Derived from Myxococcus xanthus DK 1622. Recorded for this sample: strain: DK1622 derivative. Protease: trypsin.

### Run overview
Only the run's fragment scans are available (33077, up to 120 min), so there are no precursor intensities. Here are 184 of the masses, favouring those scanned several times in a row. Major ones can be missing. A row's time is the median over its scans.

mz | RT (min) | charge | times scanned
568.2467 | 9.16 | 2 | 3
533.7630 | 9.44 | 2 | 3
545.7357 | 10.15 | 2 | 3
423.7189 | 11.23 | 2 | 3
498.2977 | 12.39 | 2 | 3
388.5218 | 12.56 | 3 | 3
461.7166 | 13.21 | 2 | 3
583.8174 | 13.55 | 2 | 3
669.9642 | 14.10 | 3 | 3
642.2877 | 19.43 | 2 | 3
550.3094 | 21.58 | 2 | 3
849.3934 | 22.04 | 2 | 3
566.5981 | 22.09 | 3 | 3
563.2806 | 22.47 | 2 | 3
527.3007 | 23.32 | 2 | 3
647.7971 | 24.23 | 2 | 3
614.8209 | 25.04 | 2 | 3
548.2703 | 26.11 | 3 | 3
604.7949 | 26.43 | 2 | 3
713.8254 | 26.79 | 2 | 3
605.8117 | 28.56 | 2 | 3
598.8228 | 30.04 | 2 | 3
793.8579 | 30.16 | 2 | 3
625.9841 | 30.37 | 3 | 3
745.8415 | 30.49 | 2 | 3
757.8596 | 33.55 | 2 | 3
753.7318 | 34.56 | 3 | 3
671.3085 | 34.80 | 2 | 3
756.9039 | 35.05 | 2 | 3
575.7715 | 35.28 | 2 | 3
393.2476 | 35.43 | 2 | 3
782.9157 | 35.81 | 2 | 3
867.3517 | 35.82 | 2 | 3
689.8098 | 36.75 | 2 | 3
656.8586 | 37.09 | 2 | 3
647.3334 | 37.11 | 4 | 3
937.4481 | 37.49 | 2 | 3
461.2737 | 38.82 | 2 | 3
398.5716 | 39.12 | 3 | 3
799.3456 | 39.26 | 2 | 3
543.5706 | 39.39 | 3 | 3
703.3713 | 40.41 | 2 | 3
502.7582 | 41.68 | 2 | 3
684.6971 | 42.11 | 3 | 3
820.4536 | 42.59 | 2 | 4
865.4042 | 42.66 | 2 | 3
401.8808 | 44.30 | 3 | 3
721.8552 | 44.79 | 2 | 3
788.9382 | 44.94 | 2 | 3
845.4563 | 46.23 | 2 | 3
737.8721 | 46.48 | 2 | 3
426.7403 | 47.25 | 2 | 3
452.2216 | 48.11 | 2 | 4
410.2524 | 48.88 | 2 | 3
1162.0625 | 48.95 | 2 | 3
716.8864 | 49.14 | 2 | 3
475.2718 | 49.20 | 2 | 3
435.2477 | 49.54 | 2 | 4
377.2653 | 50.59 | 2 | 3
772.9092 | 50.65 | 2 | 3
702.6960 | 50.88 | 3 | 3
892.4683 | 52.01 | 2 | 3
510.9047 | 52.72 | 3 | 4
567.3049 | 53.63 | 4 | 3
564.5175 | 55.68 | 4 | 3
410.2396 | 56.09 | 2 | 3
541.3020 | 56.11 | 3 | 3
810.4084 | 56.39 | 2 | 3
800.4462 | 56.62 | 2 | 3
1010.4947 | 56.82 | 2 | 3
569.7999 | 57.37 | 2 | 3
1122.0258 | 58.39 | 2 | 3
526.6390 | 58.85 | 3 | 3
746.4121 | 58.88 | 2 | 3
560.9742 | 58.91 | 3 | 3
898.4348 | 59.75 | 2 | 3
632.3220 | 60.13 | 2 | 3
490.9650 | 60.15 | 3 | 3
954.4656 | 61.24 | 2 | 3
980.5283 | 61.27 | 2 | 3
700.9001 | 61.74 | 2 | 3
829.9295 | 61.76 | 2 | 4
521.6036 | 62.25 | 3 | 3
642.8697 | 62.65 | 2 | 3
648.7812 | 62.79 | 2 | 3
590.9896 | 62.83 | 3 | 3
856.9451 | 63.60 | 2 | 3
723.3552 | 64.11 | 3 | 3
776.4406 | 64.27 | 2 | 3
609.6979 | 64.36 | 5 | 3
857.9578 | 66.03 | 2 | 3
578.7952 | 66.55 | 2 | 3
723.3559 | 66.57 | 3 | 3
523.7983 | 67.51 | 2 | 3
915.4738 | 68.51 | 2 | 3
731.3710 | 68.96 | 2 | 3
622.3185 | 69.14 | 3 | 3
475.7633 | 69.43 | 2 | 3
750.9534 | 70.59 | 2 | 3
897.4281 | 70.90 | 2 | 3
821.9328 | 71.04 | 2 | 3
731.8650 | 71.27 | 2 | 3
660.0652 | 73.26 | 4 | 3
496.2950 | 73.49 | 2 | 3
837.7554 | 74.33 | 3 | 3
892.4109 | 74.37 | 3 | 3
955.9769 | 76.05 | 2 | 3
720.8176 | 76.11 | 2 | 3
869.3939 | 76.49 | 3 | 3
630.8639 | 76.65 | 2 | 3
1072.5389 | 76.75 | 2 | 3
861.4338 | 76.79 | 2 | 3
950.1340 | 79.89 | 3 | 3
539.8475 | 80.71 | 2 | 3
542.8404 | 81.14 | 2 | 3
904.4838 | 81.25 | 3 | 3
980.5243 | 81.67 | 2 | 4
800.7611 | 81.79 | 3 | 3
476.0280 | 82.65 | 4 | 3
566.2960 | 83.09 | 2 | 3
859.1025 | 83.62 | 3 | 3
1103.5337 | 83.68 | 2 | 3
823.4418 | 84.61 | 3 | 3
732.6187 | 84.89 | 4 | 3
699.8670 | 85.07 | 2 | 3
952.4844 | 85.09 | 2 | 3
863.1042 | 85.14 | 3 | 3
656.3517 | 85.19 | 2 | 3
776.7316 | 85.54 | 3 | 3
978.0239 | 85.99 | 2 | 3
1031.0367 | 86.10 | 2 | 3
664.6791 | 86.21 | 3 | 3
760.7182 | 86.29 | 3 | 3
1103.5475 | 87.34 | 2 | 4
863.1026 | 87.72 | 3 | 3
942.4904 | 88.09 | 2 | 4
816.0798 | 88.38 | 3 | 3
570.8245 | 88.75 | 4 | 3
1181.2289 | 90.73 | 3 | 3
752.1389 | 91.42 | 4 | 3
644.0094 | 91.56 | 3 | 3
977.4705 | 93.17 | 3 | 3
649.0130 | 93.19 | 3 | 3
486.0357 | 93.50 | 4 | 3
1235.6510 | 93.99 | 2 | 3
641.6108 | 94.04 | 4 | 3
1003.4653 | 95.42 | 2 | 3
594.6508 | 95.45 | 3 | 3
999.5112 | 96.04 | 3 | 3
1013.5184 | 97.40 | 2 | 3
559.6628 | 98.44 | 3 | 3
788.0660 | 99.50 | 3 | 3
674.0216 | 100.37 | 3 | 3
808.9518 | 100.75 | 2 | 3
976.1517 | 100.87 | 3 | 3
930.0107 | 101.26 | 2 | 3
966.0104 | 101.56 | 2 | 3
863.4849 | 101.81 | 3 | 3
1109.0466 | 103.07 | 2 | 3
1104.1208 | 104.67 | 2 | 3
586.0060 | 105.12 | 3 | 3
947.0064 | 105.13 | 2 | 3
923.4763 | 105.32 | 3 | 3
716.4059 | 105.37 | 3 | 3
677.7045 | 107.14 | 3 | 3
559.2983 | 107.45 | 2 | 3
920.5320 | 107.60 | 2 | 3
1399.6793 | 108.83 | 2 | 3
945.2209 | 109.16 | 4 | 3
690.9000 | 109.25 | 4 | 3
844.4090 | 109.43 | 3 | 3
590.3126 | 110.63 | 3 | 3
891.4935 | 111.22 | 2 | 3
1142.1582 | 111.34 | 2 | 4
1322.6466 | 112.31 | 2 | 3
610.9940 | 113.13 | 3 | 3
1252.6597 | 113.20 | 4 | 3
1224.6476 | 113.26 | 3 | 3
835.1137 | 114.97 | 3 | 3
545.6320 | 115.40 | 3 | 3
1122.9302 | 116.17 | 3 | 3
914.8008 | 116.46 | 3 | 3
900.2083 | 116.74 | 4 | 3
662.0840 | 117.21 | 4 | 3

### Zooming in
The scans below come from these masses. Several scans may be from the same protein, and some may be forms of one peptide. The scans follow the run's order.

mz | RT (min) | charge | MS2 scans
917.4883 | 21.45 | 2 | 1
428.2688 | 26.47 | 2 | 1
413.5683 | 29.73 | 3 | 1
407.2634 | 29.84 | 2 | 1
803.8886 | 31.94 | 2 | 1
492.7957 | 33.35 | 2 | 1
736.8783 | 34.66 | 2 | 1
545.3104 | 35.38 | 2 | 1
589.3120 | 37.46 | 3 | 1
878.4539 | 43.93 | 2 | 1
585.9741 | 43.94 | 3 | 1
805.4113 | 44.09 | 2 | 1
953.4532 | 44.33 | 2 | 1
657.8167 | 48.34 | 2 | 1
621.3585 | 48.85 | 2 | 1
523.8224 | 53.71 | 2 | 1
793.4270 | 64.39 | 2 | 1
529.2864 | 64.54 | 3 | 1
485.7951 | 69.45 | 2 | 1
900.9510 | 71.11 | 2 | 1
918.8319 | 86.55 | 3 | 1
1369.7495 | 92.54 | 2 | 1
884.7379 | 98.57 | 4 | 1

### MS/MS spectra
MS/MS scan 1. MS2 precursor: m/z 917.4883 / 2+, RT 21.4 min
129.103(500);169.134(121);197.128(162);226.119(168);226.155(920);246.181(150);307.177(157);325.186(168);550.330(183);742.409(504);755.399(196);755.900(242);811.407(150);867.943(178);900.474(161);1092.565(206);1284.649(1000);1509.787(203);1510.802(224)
Peptide matches:
1. VPQPKPAESGTPAAEQVK (prob. 0.90)
Source protein: Phenylalanine--tRNA ligase beta subunit (pheT, Q1D6D9)
Assignments: 129.103 = y1-H2O; 169.134 = a2; 197.128 = b2; 226.119 = internal PQ; 226.155 = internal PK; 246.181 = y2; 307.177 = b3-H2O; 325.186 = b3; 550.330 = b5; 742.409 = y7; 755.399 = y15++; 755.900 = y15++ isotope; 867.943 = y17++; 900.474 = y9; 1092.565 = b11; 1284.649 = y13; 1509.787 = y15; 1510.802 = y15 isotope

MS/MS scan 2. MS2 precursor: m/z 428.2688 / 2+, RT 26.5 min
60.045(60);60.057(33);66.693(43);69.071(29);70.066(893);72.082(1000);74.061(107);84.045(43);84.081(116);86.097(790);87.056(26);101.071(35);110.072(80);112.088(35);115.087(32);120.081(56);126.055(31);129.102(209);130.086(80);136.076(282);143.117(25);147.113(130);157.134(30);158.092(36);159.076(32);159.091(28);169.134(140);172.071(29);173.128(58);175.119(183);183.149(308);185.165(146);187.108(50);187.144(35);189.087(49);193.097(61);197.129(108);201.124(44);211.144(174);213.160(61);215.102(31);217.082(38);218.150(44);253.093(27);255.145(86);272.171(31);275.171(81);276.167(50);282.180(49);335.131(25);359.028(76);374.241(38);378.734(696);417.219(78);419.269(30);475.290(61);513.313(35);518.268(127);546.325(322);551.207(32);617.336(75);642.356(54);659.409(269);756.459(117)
Peptide matches:
1. VPLATVGAK (prob. 0.99)
Source protein: Phenylalanine--tRNA ligase beta subunit (pheT, Q1D6D9)
Assignments: 70.066 = immonium P; 72.082 = immonium V; 74.061 = immonium T; 84.081 = immonium K-NH3; 86.097 = immonium L/I; 129.102 = y1-H2O; 130.086 = y1-NH3; 147.113 = y1; 169.134 = a2; 183.149 = internal PL-CO; 197.129 = b2; 201.124 = y2-NH3; 211.144 = internal PL; 218.150 = y2; 275.171 = y3; 282.180 = internal PLA; 374.241 = y4; 378.734 = y8++; 475.290 = y5; 546.325 = y6; 659.409 = y7; 756.459 = y8
Looks chimeric with: SEGNYIVTGANR (3+), giving 175.119 = y1; 217.082 = b2; 417.219 = y4; 518.268 = y5; 551.207 = b5; 617.336 = y6

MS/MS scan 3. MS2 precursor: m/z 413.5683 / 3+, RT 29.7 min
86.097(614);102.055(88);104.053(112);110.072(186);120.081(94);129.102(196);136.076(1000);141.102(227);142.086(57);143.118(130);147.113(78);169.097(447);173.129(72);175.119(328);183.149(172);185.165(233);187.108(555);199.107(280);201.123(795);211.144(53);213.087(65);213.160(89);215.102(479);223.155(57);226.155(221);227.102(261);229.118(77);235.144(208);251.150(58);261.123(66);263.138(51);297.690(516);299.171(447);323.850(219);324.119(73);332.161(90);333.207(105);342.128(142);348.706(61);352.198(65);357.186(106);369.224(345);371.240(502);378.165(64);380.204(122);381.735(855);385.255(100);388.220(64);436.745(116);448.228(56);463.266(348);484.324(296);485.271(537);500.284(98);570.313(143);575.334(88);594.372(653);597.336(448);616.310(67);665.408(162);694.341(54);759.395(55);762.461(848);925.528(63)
Peptide matches:
1. VDVYPAPKPPR (prob. 0.99)
Source protein: Phenylalanine--tRNA ligase beta subunit (pheT, Q1D6D9)
Assignments: 136.076 = immonium Y; 141.102 = internal PA-CO; 169.097 = internal PA; 175.119 = y1; 187.108 = a2; 215.102 = b2; 226.155 = internal PK; 235.144 = internal VY-CO; 261.123 = internal YP; 263.138 = internal VY; 297.690 = y5++; 332.161 = internal YPA; 333.207 = y6++; 352.198 = y3-NH3; 369.224 = y3; 378.165 = internal DVY; 381.735 = y7++; 463.266 = y8++; 570.313 = y10++; 594.372 = y5; 665.408 = y6; 762.461 = y7; 925.528 = y8

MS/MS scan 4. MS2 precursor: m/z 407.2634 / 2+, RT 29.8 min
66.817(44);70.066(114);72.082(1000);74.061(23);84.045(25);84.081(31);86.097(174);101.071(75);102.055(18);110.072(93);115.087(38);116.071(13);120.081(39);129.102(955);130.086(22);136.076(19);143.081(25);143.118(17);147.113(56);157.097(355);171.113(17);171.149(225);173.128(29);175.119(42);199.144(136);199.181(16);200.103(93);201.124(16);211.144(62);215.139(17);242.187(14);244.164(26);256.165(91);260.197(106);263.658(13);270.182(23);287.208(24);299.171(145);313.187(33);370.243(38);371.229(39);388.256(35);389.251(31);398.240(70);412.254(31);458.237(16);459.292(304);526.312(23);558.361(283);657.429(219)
Peptide matches:
1. GVVVAQIK (prob. 0.99)
Source protein: Phenylalanine--tRNA ligase beta subunit (pheT, Q1D6D9)
Assignments: 72.082 = immonium V; 84.045 = immonium Q-NH3; 84.081 = immonium K-NH3; 86.097 = immonium L/I; 101.071 = immonium Q; 129.102 = a2; 130.086 = y1-NH3; 143.118 = internal VA-CO; 147.113 = y1; 157.097 = b2; 171.113 = internal VA; 171.149 = internal VV-CO; 199.144 = internal VV; 200.103 = internal AQ; 242.187 = y2-H2O; 256.165 = b3; 260.197 = y2; 270.182 = internal VVA; 299.171 = internal VAQ; 313.187 = internal AQI; 370.243 = y7-NH3++; 371.229 = y3-NH3; 388.256 = y3; 398.240 = internal VVAQ; 412.254 = internal VAQI; 459.292 = y4; 558.361 = y5; 657.429 = y6

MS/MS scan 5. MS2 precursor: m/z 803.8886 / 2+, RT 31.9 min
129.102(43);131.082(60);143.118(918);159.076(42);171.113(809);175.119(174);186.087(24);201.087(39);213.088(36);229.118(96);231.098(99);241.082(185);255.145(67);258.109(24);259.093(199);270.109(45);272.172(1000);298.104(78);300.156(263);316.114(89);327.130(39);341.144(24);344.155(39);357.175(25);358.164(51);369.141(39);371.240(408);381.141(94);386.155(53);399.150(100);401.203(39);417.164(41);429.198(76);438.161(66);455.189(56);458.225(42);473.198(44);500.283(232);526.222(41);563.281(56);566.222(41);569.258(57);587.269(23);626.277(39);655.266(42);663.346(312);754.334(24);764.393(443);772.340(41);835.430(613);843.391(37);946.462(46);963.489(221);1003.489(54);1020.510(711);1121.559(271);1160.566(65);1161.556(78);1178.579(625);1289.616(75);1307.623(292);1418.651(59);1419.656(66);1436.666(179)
Peptide matches:
1. AVEEGTGQATYEVPR (prob. 0.99)
Source protein: Phenylalanine--tRNA ligase beta subunit (pheT, Q1D6D9)
Assignments: 131.082 = internal GT-CO; 143.118 = a2; 159.076 = internal GT; 171.113 = b2; 175.119 = y1; 186.087 = internal GQ; 229.118 = internal VE; 231.098 = internal EE-CO; 241.082 = internal EE-H2O; 255.145 = y2-NH3; 259.093 = internal EE; 272.172 = y2; 298.104 = internal EEG-H2O; 300.156 = b3; 316.114 = internal EEG; 344.155 = internal GTGQ; 358.164 = internal VEE; 371.240 = y3; 401.203 = a4; 417.164 = internal EEGT; 429.198 = b4; 500.283 = y4; 569.258 = b6-H2O; 587.269 = b6; 626.277 = b7-H2O; 663.346 = y5; 754.334 = b8-H2O; 764.393 = y6; 772.340 = b8; 835.430 = y7; 843.391 = b9; 946.462 = y8-NH3; 963.489 = y8; 1003.489 = y9-NH3; 1020.510 = y9; 1121.559 = y10; 1160.566 = y11-H2O; 1161.556 = y11-NH3; 1178.579 = y11; 1289.616 = y12-H2O; 1307.623 = y12; 1418.651 = y13-H2O; 1419.656 = y13-H2O isotope; 1436.666 = y13

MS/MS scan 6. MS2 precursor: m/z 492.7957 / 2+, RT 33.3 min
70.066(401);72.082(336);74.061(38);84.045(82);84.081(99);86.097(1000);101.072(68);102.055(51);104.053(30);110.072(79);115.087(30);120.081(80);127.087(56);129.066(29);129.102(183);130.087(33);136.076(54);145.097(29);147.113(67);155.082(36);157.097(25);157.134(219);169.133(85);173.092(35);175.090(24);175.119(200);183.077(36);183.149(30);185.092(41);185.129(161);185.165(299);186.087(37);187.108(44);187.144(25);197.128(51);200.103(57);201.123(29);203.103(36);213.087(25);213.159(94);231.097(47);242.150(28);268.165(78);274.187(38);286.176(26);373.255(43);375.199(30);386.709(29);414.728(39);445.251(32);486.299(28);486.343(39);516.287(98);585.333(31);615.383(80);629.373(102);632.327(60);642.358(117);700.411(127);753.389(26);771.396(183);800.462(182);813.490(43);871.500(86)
Peptide matches:
1. LAGQEIVVR (prob. 0.50)
2. LAGQELVVR (prob. 0.50)
The I/L forms fit the peaks equally well.
Source protein: Phenylalanine--tRNA ligase beta subunit (pheT, Q1D6D9)
Assignments, taking the likeliest candidate: 72.082 = immonium V; 84.045 = immonium E-H2O; 86.097 = immonium L/I; 101.072 = immonium Q; 102.055 = immonium E; 129.066 = internal AG; 157.134 = a2; 175.119 = y1; 185.129 = b2; 185.165 = internal IV-CO; 186.087 = internal GQ; 213.159 = internal IV; 242.150 = b3; 274.187 = y2; 373.255 = y3; 486.343 = y4; 615.383 = y5; 800.462 = y7; 871.500 = y8
Looks chimeric with: ATIALAQAAR (2+), giving 173.092 = b2; 286.176 = b3; 445.251 = y4; 516.287 = y5; 629.373 = y6; 700.411 = y7; 813.490 = y8

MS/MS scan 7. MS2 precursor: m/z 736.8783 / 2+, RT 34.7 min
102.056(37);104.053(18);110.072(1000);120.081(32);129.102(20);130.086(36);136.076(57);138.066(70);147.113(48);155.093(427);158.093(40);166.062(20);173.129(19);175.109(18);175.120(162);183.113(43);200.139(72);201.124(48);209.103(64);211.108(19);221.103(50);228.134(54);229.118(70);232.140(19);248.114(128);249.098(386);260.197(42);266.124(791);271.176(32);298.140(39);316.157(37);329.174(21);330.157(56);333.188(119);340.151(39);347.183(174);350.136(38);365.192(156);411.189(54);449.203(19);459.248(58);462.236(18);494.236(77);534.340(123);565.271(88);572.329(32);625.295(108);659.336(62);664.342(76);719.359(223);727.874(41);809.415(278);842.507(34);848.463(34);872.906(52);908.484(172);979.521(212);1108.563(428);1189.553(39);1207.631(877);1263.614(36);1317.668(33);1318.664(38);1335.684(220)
Peptide matches:
1. HQVEAVAIYETGR (prob. 0.99)
Source protein: Phenylalanine--tRNA ligase beta subunit (pheT, Q1D6D9)
Assignments: 102.056 = immonium E; 110.072 = immonium H; 136.076 = immonium Y; 158.093 = y1-NH3; 175.120 = y1; 200.139 = internal QV-CO; 201.124 = internal VE-CO; 211.108 = internal VE-H2O; 228.134 = internal QV; 229.118 = internal VE; 232.140 = y2; 248.114 = b2-H2O; 249.098 = b2-NH3; 266.124 = b2; 333.188 = y3; 347.183 = b3-H2O; 365.192 = b3; 462.236 = y4; 494.236 = b4; 565.271 = b5; 625.295 = y5; 664.342 = b6; 727.874 = precursor-H2O++; 809.415 = y7; 848.463 = b8; 908.484 = y8; 979.521 = y9; 1108.563 = y10; 1207.631 = y11; 1317.668 = y12-H2O; 1318.664 = y12-NH3; 1335.684 = y12

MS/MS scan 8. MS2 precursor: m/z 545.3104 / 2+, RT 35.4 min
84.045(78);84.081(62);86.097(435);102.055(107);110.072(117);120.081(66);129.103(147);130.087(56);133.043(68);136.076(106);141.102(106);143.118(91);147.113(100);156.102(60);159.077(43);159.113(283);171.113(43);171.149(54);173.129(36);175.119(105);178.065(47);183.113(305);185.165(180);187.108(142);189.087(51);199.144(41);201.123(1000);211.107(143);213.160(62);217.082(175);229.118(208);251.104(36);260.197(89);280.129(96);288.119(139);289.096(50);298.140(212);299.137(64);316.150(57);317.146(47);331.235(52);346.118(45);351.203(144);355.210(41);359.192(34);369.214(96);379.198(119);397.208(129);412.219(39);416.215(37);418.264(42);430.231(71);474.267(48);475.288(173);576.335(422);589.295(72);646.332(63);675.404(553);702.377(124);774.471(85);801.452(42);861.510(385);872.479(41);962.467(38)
Peptide matches:
1. EVSVVTGSALK (prob. 0.99)
Source protein: Phenylalanine--tRNA ligase beta subunit (pheT, Q1D6D9)
Assignments: 84.045 = immonium E-H2O; 84.081 = immonium K-NH3; 86.097 = immonium L/I; 102.055 = a1; 129.103 = y1-H2O; 130.087 = y1-NH3; 147.113 = y1; 159.077 = internal TG; 159.113 = internal VS-CO; 171.149 = internal VV-CO; 187.108 = internal VS; 199.144 = internal VV; 201.123 = a2; 211.107 = b2-H2O; 229.118 = b2; 260.197 = y2; 298.140 = b3-H2O; 316.150 = b3; 317.146 = internal TGSA; 331.235 = y3; 397.208 = b4-H2O; 418.264 = y4; 475.288 = y5; 576.335 = y6; 675.404 = y7; 774.471 = y8; 861.510 = y9

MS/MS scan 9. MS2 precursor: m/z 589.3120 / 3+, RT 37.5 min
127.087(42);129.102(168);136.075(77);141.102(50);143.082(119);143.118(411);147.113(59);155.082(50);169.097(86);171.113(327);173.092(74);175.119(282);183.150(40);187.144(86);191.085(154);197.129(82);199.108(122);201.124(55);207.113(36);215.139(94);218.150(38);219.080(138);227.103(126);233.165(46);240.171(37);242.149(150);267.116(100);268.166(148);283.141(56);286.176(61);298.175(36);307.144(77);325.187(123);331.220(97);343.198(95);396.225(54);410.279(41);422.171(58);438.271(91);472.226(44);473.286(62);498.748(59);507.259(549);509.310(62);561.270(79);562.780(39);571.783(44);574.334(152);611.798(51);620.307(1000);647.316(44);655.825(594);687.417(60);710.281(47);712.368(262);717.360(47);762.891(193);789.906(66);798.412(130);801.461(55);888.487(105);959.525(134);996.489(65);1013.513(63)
Peptide matches:
1. GLATLAPEPANAEAERR (prob. 0.99)
Source protein: Phenylalanine--tRNA ligase beta subunit (pheT, Q1D6D9)
Assignments: 141.102 = internal AP-CO; 143.118 = a2; 155.082 = internal AT-H2O; 169.097 = internal AP; 171.113 = b2; 173.092 = internal AT; 175.119 = y1; 187.144 = internal TL-CO; 197.129 = internal TL-H2O; 199.108 = internal PE-CO; 215.139 = internal TL; 227.103 = internal PE; 242.149 = b3; 268.166 = internal LAT-H2O; 283.141 = internal PAN; 286.176 = internal LAT; 325.187 = b4-H2O; 331.220 = y2; 343.198 = b4; 438.271 = b5-H2O; 498.748 = y9-NH3++; 507.259 = y9++; 509.310 = b6-H2O; 562.780 = y10-H2O++; 571.783 = y10++; 611.798 = y11-NH3++; 620.307 = y11++; 647.316 = y12-NH3++; 655.825 = y12++; 712.368 = y13++; 762.891 = y14++; 798.412 = y15++; 996.489 = y9-NH3; 1013.513 = y9

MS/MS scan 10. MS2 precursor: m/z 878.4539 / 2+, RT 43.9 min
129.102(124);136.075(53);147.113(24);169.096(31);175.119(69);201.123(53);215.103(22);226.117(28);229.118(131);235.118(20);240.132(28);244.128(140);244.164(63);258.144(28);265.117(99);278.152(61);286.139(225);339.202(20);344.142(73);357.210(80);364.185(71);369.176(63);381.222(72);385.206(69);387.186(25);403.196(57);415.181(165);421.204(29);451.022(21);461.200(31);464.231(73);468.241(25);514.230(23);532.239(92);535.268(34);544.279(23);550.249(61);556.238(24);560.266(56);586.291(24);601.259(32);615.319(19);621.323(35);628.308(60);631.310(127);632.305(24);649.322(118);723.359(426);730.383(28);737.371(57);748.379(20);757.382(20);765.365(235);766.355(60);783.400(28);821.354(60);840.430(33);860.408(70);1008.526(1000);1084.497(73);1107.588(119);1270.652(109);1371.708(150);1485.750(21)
Peptide matches:
1. VEGVTYVPAGPAAYHPK (prob. 0.99)
Source protein: Phenylalanine--tRNA ligase beta subunit (pheT, Q1D6D9)
Assignments: 129.102 = y1-H2O; 136.075 = immonium Y; 147.113 = y1; 169.096 = internal PA; 201.123 = a2; 226.117 = internal PAG; 229.118 = b2; 235.118 = internal HP; 240.132 = internal PAA; 244.164 = y2; 258.144 = a3; 265.117 = internal TY; 286.139 = b3; 357.210 = a4; 364.185 = internal VTY; 381.222 = y3; 385.206 = b4; 387.186 = internal EGVT; 403.196 = internal PAAY; 421.204 = internal GVTY; 468.241 = b5-H2O; 544.279 = y4; 615.319 = y5; 621.323 = a6; 631.310 = b6-H2O; 649.322 = b6; 730.383 = b7-H2O; 748.379 = b7; 783.400 = y7; 840.430 = y8; 1008.526 = y10; 1107.588 = y11; 1270.652 = y12; 1371.708 = y13

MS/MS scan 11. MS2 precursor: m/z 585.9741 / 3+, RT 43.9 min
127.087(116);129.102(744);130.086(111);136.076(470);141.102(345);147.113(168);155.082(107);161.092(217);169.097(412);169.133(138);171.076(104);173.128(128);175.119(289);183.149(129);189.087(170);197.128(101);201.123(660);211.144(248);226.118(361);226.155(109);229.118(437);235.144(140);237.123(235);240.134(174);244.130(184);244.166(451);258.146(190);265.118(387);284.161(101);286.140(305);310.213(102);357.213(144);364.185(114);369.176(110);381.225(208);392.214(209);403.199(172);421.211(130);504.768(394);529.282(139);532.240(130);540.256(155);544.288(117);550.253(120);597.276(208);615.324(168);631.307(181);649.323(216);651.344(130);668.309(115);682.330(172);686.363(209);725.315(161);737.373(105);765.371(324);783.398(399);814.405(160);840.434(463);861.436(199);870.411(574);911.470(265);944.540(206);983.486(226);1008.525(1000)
The same neutral mass as scan 10, in a different charge state and at about the same time. The peaks in common include scan 10's b6, y1, y2, y3, y4, y5, y8 and y10.
Peptide matches:
1. VEGVTYVPAGPAAYHPK (prob. 0.99)
Source protein: Phenylalanine--tRNA ligase beta subunit (pheT, Q1D6D9)
Assignments: 127.087 = internal GP-CO; 129.102 = y1-H2O; 130.086 = y1-NH3; 136.076 = immonium Y; 141.102 = internal PA-CO; 147.113 = y1; 155.082 = internal GP; 169.097 = internal PA; 169.133 = internal VP-CO; 197.128 = internal VP; 201.123 = a2; 226.118 = internal PAG; 226.155 = y2-H2O; 229.118 = b2; 237.123 = internal TY-CO; 240.134 = internal PAA; 244.166 = y2; 258.146 = a3; 265.118 = internal TY; 286.140 = b3; 364.185 = internal VTY; 381.225 = y3; 392.214 = y7++; 403.199 = internal PAAY; 421.211 = internal GVTY; 504.768 = y10++; 540.256 = internal PAAYH; 544.288 = y4; 615.324 = y5; 631.307 = b6-H2O; 649.323 = b6; 686.363 = y6; 840.434 = y8; 911.470 = y9; 1008.525 = y10

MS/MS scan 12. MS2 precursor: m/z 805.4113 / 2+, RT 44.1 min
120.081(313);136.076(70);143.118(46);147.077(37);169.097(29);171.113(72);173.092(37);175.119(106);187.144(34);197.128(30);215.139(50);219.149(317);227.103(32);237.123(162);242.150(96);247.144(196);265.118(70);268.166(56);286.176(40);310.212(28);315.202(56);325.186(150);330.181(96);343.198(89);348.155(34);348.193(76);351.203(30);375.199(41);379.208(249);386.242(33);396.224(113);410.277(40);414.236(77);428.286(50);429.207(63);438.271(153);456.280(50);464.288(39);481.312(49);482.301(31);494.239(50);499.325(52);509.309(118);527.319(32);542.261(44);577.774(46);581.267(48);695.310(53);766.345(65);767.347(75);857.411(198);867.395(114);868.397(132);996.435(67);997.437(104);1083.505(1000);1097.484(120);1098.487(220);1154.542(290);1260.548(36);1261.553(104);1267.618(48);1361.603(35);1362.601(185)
Relative to scan 9, this peptide measures about 156.11 Da lighter. Recurring here: scan 9's b2, b3, b4 and y1. Shifted by that mass, divided by the ion's charge: that scan's y9 to 857.411 (y8 here), y9++ to 429.207 (y8++ here), y11++ to 542.261 (y10++ here), y12++ to 577.774 (y11++ here).
Peptide matches:
1. GLATLAPEPANAEAER (prob. 0.99)
Source protein: Phenylalanine--tRNA ligase beta subunit (pheT, Q1D6D9)
Assignments: 143.118 = a2; 169.097 = internal AP; 171.113 = b2; 173.092 = internal AT; 175.119 = y1; 187.144 = internal TL-CO; 197.128 = internal TL-H2O; 215.139 = internal TL; 227.103 = internal PE; 242.150 = b3; 268.166 = internal LAT-H2O; 286.176 = internal LAT; 315.202 = a4; 325.186 = b4-H2O; 343.198 = b4; 375.199 = y3; 428.286 = a5; 429.207 = y8++; 438.271 = b5-H2O; 456.280 = b5; 499.325 = a6; 509.309 = b6-H2O; 527.319 = b6; 542.261 = y10++; 577.774 = y11++; 857.411 = y8; 1083.505 = y10; 1154.542 = y11; 1267.618 = y12

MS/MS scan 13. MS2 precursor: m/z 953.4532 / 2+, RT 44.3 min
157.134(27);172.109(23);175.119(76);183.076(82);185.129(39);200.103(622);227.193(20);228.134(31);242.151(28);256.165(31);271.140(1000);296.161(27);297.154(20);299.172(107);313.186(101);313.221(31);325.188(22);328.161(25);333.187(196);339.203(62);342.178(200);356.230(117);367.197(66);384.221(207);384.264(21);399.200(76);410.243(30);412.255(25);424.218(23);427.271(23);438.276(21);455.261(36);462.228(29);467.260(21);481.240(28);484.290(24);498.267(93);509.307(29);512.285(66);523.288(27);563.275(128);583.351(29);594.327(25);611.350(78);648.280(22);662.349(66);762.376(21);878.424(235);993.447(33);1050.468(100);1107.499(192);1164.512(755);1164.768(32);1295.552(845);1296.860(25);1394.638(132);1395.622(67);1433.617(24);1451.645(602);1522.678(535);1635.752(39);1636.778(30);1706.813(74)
Peptide matches:
1. AQAIAGVMGGGDSEVTEGTR (prob. 0.99)
Source protein: Phenylalanine--tRNA ligase beta subunit (pheT, Q1D6D9)
Assignments: 157.134 = internal AI-CO; 172.109 = a2; 175.119 = y1; 183.076 = b2-NH3; 185.129 = internal AI; 200.103 = b2; 228.134 = internal AGV; 242.151 = internal IAG; 256.165 = internal AIA; 271.140 = b3; 313.186 = internal QAI; 333.187 = y3; 356.230 = a4; 367.197 = b4-NH3; 384.221 = b4; 455.261 = b5; 462.228 = y4; 484.290 = a6; 512.285 = b6; 563.275 = y5; 594.327 = b7-NH3; 611.350 = b7; 648.280 = y13++; 662.349 = y6; 878.424 = y8; 993.447 = y9; 1050.468 = y10; 1107.499 = y11; 1164.512 = y12; 1295.552 = y13; 1394.638 = y14; 1433.617 = y15-H2O; 1451.645 = y15; 1522.678 = y16; 1635.752 = y17; 1706.813 = y18

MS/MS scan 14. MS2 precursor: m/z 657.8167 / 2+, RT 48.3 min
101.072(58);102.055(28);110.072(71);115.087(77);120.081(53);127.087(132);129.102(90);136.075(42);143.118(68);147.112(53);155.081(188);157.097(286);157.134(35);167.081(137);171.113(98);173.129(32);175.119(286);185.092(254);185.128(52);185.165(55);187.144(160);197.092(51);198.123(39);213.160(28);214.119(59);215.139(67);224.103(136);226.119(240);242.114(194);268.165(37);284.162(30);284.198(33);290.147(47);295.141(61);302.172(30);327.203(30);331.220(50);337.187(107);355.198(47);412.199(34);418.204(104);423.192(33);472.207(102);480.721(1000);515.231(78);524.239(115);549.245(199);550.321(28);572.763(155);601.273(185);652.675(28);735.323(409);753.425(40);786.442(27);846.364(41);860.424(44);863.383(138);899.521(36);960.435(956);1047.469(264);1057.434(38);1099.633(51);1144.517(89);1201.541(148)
Peptide matches:
1. IGPSPQWMQDR (prob. 0.99)
Source protein: Phenylalanine--tRNA ligase beta subunit (pheT, Q1D6D9)
Assignments: 101.072 = immonium Q; 127.087 = internal GP-CO; 143.118 = a2; 155.081 = internal GP; 157.097 = internal PS-CO; 167.081 = internal PS-H2O; 171.113 = b2; 175.119 = y1; 185.092 = internal PS; 198.123 = internal PQ-CO; 224.103 = internal GPS-H2O; 226.119 = internal PQ; 242.114 = internal GPS; 268.165 = b3; 290.147 = y2; 327.203 = a4; 337.187 = b4-H2O; 355.198 = b4; 412.199 = internal PQW; 418.204 = y3; 423.192 = y6-H2O++; 472.207 = y7-NH3++; 480.721 = y7++; 515.231 = y8-H2O++; 524.239 = y8++; 549.245 = y4; 572.763 = y9++; 601.273 = y10++; 735.323 = y5; 846.364 = y6-NH3; 863.383 = y6; 960.435 = y7; 1047.469 = y8; 1144.517 = y9; 1201.541 = y10

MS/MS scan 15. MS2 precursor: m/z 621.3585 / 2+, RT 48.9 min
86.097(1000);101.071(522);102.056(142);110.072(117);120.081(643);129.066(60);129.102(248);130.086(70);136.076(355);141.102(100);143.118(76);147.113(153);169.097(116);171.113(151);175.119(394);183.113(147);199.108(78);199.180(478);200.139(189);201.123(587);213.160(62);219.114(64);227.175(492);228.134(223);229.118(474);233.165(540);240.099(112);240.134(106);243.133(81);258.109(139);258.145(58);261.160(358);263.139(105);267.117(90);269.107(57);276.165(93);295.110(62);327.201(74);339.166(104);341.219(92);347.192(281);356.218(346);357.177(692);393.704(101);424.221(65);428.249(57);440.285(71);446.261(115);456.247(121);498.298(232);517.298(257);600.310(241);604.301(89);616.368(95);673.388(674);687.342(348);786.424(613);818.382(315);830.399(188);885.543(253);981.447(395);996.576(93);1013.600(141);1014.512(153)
Peptide matches:
1. VEQVLGVAVAEK (prob. 0.99)
Source protein: Phenylalanine--tRNA ligase beta subunit (pheT, Q1D6D9)
Assignments: 86.097 = immonium L/I; 101.071 = immonium Q; 102.056 = immonium E; 129.102 = y1-H2O; 130.086 = y1-NH3; 147.113 = y1; 201.123 = a2; 228.134 = internal GVA; 229.118 = b2; 258.145 = y2-H2O; 327.201 = internal GVAV; 339.166 = b3-H2O; 341.219 = internal QVL; 347.192 = y3; 357.177 = b3; 428.249 = y4-H2O; 446.261 = y4; 456.247 = b4; 498.298 = y10-H2O++; 517.298 = y5; 616.368 = y6; 673.388 = y7; 885.543 = y9; 996.576 = y10-NH3; 1013.600 = y10

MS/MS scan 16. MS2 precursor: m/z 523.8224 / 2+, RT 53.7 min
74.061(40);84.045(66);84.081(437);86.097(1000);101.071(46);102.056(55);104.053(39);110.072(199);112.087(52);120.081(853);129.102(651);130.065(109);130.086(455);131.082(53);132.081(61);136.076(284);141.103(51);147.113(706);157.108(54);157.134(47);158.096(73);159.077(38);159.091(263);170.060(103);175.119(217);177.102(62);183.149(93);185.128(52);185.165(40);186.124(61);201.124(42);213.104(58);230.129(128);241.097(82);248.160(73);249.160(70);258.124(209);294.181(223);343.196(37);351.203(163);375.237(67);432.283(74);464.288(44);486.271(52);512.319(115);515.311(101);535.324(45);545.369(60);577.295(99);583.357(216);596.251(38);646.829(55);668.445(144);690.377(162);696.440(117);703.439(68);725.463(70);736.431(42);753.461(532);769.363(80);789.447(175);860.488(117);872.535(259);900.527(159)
Peptide matches:
1. RILEALGFK (prob. 0.99)
Source protein: Phenylalanine--tRNA ligase beta subunit (pheT, Q1D6D9)
Assignments: 84.045 = immonium E-H2O; 84.081 = immonium K-NH3; 86.097 = immonium L/I; 102.056 = immonium E; 112.087 = immonium R-NH3; 120.081 = immonium F; 129.102 = y1-H2O; 130.086 = y1-NH3; 147.113 = y1; 157.134 = internal AL-CO; 185.128 = internal AL; 294.181 = y2; 351.203 = y3; 464.288 = y4; 512.319 = b4; 515.311 = precursor-NH3++; 535.324 = y5; 583.357 = b5; 668.445 = a6; 696.440 = b6; 725.463 = a7; 736.431 = b7-NH3; 753.461 = b7; 872.535 = a8; 900.527 = b8

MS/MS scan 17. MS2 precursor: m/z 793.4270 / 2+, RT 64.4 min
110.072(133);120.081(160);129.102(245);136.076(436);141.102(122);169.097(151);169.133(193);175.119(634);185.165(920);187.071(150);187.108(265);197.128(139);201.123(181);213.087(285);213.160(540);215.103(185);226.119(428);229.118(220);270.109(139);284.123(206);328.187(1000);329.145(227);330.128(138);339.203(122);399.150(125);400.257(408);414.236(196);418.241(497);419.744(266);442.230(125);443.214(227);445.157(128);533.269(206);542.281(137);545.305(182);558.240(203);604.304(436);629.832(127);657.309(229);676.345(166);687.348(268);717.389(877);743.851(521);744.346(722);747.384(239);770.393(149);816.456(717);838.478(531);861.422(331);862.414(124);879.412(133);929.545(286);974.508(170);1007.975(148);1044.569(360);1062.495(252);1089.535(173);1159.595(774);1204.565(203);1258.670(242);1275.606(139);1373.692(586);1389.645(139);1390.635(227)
Peptide matches:
1. VLDVDDLVIADKDR (prob. 0.99)
Source protein: Phenylalanine--tRNA ligase beta subunit (pheT, Q1D6D9)
Assignments: 175.119 = y1; 185.165 = a2; 187.071 = internal AD; 187.108 = internal DV-CO; 201.123 = internal LD-CO; 213.160 = b2; 215.103 = internal DV; 229.118 = internal LD; 328.187 = b3; 330.128 = internal DVD; 418.241 = y3; 443.214 = internal LDVD; 445.157 = internal DVDD; 533.269 = y4; 542.281 = b5; 604.304 = y5; 629.832 = y11++; 657.309 = b6; 687.348 = y12++; 717.389 = y6; 770.393 = b7; 816.456 = y7; 929.545 = y8; 1044.569 = y9; 1159.595 = y10; 1258.670 = y11; 1373.692 = y12
Looks chimeric with: EAAGIPFTPDAGPGDAAPAAQAPGVK (3+), giving 329.145 = b4; 400.257 = y4; 442.230 = b5; 838.478 = y9

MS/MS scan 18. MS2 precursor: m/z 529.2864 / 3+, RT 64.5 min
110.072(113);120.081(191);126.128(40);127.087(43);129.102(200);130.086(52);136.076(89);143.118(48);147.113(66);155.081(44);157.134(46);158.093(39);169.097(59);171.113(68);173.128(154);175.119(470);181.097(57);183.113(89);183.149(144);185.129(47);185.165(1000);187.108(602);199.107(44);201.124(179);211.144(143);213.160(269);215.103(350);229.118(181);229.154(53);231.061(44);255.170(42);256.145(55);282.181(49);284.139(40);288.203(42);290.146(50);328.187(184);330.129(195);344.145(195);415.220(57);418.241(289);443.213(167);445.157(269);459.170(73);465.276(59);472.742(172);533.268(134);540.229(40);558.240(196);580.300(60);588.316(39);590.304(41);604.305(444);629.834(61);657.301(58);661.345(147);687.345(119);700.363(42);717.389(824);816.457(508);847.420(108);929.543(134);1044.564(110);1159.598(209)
Same neutral mass as scan 17, at another charge and at about the same time. The peaks in common include scan 17's y5, y6, y7, y8, y9, y10, y11++ and y12++.
Peptide matches:
1. VLDVDDLVIADKDR (prob. 0.99)
Source protein: Phenylalanine--tRNA ligase beta subunit (pheT, Q1D6D9)
Assignments: 157.134 = internal IA-CO; 158.093 = y1-NH3; 175.119 = y1; 185.129 = internal IA; 185.165 = a2; 187.108 = internal DV-CO; 201.124 = internal LD-CO; 213.160 = b2; 215.103 = internal DV; 229.118 = internal LD; 231.061 = internal DD; 290.146 = y2; 328.187 = b3; 330.129 = internal DVD; 344.145 = internal DDL; 418.241 = y3; 443.213 = internal LDVD; 445.157 = internal DVDD; 465.276 = y8++; 533.268 = y4; 580.300 = y10++; 604.305 = y5; 629.834 = y11++; 657.301 = b6; 687.345 = y12++; 700.363 = y6-NH3; 717.389 = y6; 816.457 = y7; 929.543 = y8; 1044.564 = y9; 1159.598 = y10

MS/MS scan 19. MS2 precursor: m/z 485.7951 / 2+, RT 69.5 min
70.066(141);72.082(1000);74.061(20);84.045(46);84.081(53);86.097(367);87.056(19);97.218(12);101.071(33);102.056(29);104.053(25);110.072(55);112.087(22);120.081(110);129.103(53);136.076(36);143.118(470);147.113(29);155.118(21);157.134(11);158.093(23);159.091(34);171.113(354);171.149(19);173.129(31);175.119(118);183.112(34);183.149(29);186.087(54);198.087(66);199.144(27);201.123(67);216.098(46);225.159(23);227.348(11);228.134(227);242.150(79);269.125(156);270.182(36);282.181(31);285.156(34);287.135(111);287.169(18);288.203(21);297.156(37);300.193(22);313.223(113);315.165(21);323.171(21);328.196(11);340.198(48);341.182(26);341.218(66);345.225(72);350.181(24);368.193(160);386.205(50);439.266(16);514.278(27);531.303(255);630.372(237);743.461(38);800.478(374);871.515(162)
Peptide matches:
1. VAGLVWGLR (prob. 0.99)
Source protein: Phenylalanine--tRNA ligase beta subunit (pheT, Q1D6D9)
Assignments: 72.082 = immonium V; 86.097 = immonium L/I; 112.087 = immonium R-NH3; 143.118 = a2; 158.093 = y1-NH3; 159.091 = immonium W; 171.113 = b2; 175.119 = y1; 228.134 = b3; 242.150 = internal AGL; 270.182 = internal GLV; 288.203 = y2; 313.223 = a4; 328.196 = y3-NH3; 341.218 = b4; 345.225 = y3; 514.278 = y4-NH3; 531.303 = y4; 630.372 = y5; 743.461 = y6; 800.478 = y7; 871.515 = y8

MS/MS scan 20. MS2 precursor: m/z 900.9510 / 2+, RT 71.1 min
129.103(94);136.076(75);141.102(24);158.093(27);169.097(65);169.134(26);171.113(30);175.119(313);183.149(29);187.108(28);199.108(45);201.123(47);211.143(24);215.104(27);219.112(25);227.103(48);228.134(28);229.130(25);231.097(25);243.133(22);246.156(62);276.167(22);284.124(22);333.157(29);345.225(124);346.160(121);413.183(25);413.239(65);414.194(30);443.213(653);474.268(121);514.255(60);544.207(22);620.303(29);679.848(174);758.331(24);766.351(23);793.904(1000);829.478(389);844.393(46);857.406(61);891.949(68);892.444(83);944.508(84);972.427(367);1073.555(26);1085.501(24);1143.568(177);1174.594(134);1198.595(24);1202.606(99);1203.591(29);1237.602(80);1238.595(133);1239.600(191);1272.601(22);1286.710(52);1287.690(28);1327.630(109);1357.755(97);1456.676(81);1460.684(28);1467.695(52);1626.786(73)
Peptide matches:
1. VDVEREEDLLEEVAR (prob. 0.99)
Source protein: Phenylalanine--tRNA ligase beta subunit (pheT, Q1D6D9)
Assignments: 158.093 = y1-NH3; 171.113 = internal VA; 175.119 = y1; 187.108 = a2; 215.104 = b2; 229.130 = y2-NH3; 243.133 = internal LE; 246.156 = y2; 345.225 = y3; 443.213 = b4; 474.268 = y4; 679.848 = y11++; 793.904 = y13++; 829.478 = y7; 857.406 = b7; 891.949 = precursor-H2O++; 892.444 = precursor-NH3++; 944.508 = y8; 972.427 = b8; 1073.555 = y9; 1085.501 = b9; 1198.595 = b10; 1202.606 = y10; 1327.630 = b11; 1456.676 = b12; 1626.786 = b14

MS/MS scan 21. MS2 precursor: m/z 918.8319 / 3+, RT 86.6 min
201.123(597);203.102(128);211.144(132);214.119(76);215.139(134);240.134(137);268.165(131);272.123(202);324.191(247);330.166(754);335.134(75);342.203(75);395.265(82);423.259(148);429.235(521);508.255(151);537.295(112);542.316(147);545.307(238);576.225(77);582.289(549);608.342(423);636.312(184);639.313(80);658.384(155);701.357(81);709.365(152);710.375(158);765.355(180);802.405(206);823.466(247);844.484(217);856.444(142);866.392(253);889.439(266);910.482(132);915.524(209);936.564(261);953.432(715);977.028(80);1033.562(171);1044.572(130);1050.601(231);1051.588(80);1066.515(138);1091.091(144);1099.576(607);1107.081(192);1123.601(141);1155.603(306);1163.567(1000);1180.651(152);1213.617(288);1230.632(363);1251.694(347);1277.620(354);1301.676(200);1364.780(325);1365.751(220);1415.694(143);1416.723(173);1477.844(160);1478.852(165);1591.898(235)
Peptide matches:
1. SLEVLGGAEKPVALLNPLSTEQSVM[+15.9949]R (prob. 0.99)
Source protein: Phenylalanine--tRNA ligase beta subunit (pheT, Q1D6D9)
Assignments: 201.123 = b2; 211.144 = internal PL; 268.165 = internal PVA; 324.191 = internal LEV-H2O; 330.166 = b3; 342.203 = internal LEV; 429.235 = b4; 508.255 = y4; 542.316 = b5; 582.289 = y10++; 636.312 = y5; 639.313 = y11++; 701.357 = y6-CH4SO; 765.355 = y6; 802.405 = y7-CH4SO; 856.444 = b9; 866.392 = y7; 889.439 = y8-CH4SO; 953.432 = y8; 1051.588 = b21-NH3++; 1066.515 = y9; 1099.576 = y10-CH4SO; 1107.081 = y21++; 1163.567 = y10; 1180.651 = b12; 1213.617 = y11-CH4SO; 1251.694 = b13; 1277.620 = y11; 1364.780 = b14; 1477.844 = b15; 1478.852 = b15 isotope; 1591.898 = b16

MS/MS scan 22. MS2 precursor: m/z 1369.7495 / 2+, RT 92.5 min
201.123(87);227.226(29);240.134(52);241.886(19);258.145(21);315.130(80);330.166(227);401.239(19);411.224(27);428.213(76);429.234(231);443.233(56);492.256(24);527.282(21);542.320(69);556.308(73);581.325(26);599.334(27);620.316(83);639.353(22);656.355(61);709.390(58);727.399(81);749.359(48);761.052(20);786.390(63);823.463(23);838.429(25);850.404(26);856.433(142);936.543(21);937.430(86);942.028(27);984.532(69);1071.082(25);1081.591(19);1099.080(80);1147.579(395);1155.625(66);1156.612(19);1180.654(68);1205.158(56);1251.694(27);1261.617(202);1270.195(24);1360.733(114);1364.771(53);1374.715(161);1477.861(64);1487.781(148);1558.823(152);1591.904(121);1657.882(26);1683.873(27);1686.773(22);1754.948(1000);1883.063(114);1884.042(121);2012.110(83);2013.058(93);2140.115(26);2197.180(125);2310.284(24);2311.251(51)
Against scan 21, the neutral mass is about 15.99 Da lighter. The peaks in common include scan 21's b4, b5, b9, b12, b13, b14, b15 and b16. Shifted by that mass: that scan's y4 to 492.256, y5 to 620.316, y6 to 749.359, y7 to 850.404, y8 to 937.430.
Peptide matches:
1. SLEVLGGAEKPVALLNPLSTEQSVMR (prob. 0.90)
Source protein: Phenylalanine--tRNA ligase beta subunit (pheT, Q1D6D9)
Assignments: 201.123 = b2; 240.134 = internal EK-H2O; 258.145 = internal EK; 315.130 = internal GGAE; 330.166 = b3; 401.239 = a4; 411.224 = b4-H2O; 429.234 = b4; 492.256 = y4; 542.320 = b5; 581.325 = b6-H2O; 599.334 = b6; 620.316 = y5; 656.355 = b7; 709.390 = b8-H2O; 727.399 = b8; 749.359 = y6; 838.429 = b9-H2O; 850.404 = y7; 856.433 = b9; 936.543 = b19-NH3++; 937.430 = y8; 942.028 = y17++; 984.532 = b10; 1081.591 = b11; 1099.080 = y21++; 1147.579 = y10; 1155.625 = y22++; 1180.654 = b12; 1205.158 = y23++; 1251.694 = b13; 1261.617 = y11; 1360.733 = precursor-H2O++; 1364.771 = b14; 1374.715 = y12; 1477.861 = b15; 1487.781 = y13; 1558.823 = y14; 1591.904 = b16; 1657.882 = y15; 1754.948 = y16; 1883.063 = y17; 2012.110 = y18; 2140.115 = y20; 2197.180 = y21; 2310.284 = y22

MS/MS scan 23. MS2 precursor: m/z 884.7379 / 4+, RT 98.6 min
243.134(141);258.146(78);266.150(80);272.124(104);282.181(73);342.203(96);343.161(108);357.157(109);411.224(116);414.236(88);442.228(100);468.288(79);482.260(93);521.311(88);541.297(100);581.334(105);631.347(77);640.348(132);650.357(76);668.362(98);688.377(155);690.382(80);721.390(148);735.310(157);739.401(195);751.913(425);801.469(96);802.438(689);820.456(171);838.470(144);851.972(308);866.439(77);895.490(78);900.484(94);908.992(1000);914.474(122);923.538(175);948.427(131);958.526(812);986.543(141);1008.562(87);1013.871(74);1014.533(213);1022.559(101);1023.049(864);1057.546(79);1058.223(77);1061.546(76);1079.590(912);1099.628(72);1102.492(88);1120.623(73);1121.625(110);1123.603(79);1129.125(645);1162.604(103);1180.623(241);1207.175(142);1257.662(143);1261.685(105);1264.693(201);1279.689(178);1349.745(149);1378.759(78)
Peptide matches:
1. VGTPIAEAVGLDGVVLEVNVTPNRPDALSHLGVAR (prob. 0.99)
Source protein: Phenylalanine--tRNA ligase beta subunit (pheT, Q1D6D9)
Assignments: 243.134 = internal LE; 258.146 = b3; 272.124 = internal AEA; 282.181 = internal PIA; 342.203 = internal VLE; 343.161 = internal EVN; 411.224 = internal PIAE; 414.236 = internal VNVT; 442.228 = internal EVNV; 468.288 = b5; 482.260 = internal PIAEA; 521.311 = b6-H2O; 581.334 = internal PIAEAV; 650.357 = b7-H2O; 668.362 = b7; 721.390 = b8-H2O; 739.401 = b8; 751.913 = y14++; 802.438 = y15++; 820.456 = b9-H2O; 838.470 = b9; 851.972 = y16++; 895.490 = b10; 900.484 = y17-NH3++; 908.992 = y17++; 923.538 = y9; 958.526 = y18++; 1014.533 = y19-NH3++; 1023.049 = y19++; 1079.590 = y20++; 1120.623 = y21-NH3++; 1123.603 = b12; 1129.125 = y21++; 1162.604 = b13-H2O; 1180.623 = b13; 1207.175 = y23++; 1261.685 = b14-H2O; 1264.693 = y24++; 1279.689 = b14; 1349.745 = y26++; 1378.759 = b15

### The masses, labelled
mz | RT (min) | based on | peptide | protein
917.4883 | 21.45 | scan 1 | VPQPKPAESGTPAAEQVK | pheT
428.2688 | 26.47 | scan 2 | VPLATVGAK | pheT
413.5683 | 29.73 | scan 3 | VDVYPAPKPPR | pheT
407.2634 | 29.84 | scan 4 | GVVVAQIK | pheT
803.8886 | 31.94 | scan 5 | AVEEGTGQATYEVPR | pheT
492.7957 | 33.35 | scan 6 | LAGQEIVVR (I or L uncertain) | pheT
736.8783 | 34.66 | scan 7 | HQVEAVAIYETGR | pheT
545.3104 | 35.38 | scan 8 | EVSVVTGSALK | pheT
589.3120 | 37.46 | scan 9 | GLATLAPEPANAEAERR | pheT
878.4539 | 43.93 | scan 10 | VEGVTYVPAGPAAYHPK | pheT
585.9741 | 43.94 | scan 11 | VEGVTYVPAGPAAYHPK | pheT
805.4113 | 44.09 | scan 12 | GLATLAPEPANAEAER | pheT
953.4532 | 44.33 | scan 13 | AQAIAGVMGGGDSEVTEGTR | pheT
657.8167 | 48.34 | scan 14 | IGPSPQWMQDR | pheT
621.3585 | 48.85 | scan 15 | VEQVLGVAVAEK | pheT
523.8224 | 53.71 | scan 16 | RILEALGFK | pheT
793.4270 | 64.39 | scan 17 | VLDVDDLVIADKDR | pheT
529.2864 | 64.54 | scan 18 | VLDVDDLVIADKDR | pheT
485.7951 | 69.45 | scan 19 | VAGLVWGLR | pheT
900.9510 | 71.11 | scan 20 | VDVEREEDLLEEVAR | pheT
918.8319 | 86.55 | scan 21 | SLEVLGGAEKPVALLNPLSTEQSVM[+15.9949]R | pheT
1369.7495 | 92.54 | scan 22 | SLEVLGGAEKPVALLNPLSTEQSVMR | pheT
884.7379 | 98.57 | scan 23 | VGTPIAEAVGLDGVVLEVNVTPNRPDALSHLGVAR | pheT

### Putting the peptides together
- Scans 1, 2, 3, 4, 5, 6, 7, 8, 9, 10, 11, 12, 13, 14, 15, 16, 17, 18, 19, 20, 21, 22 and 23: 20 peptides of Phenylalanine--tRNA ligase beta subunit (pheT, Q1D6D9). These scans cover residues 55-62, 101-109, 154-217, 239-249, 284-292, 309-342, 406-416, 425-436, 440-463, 466-480, 494-510, 533-558, 575-587, 609-617 and 648-664 of its 815 residues.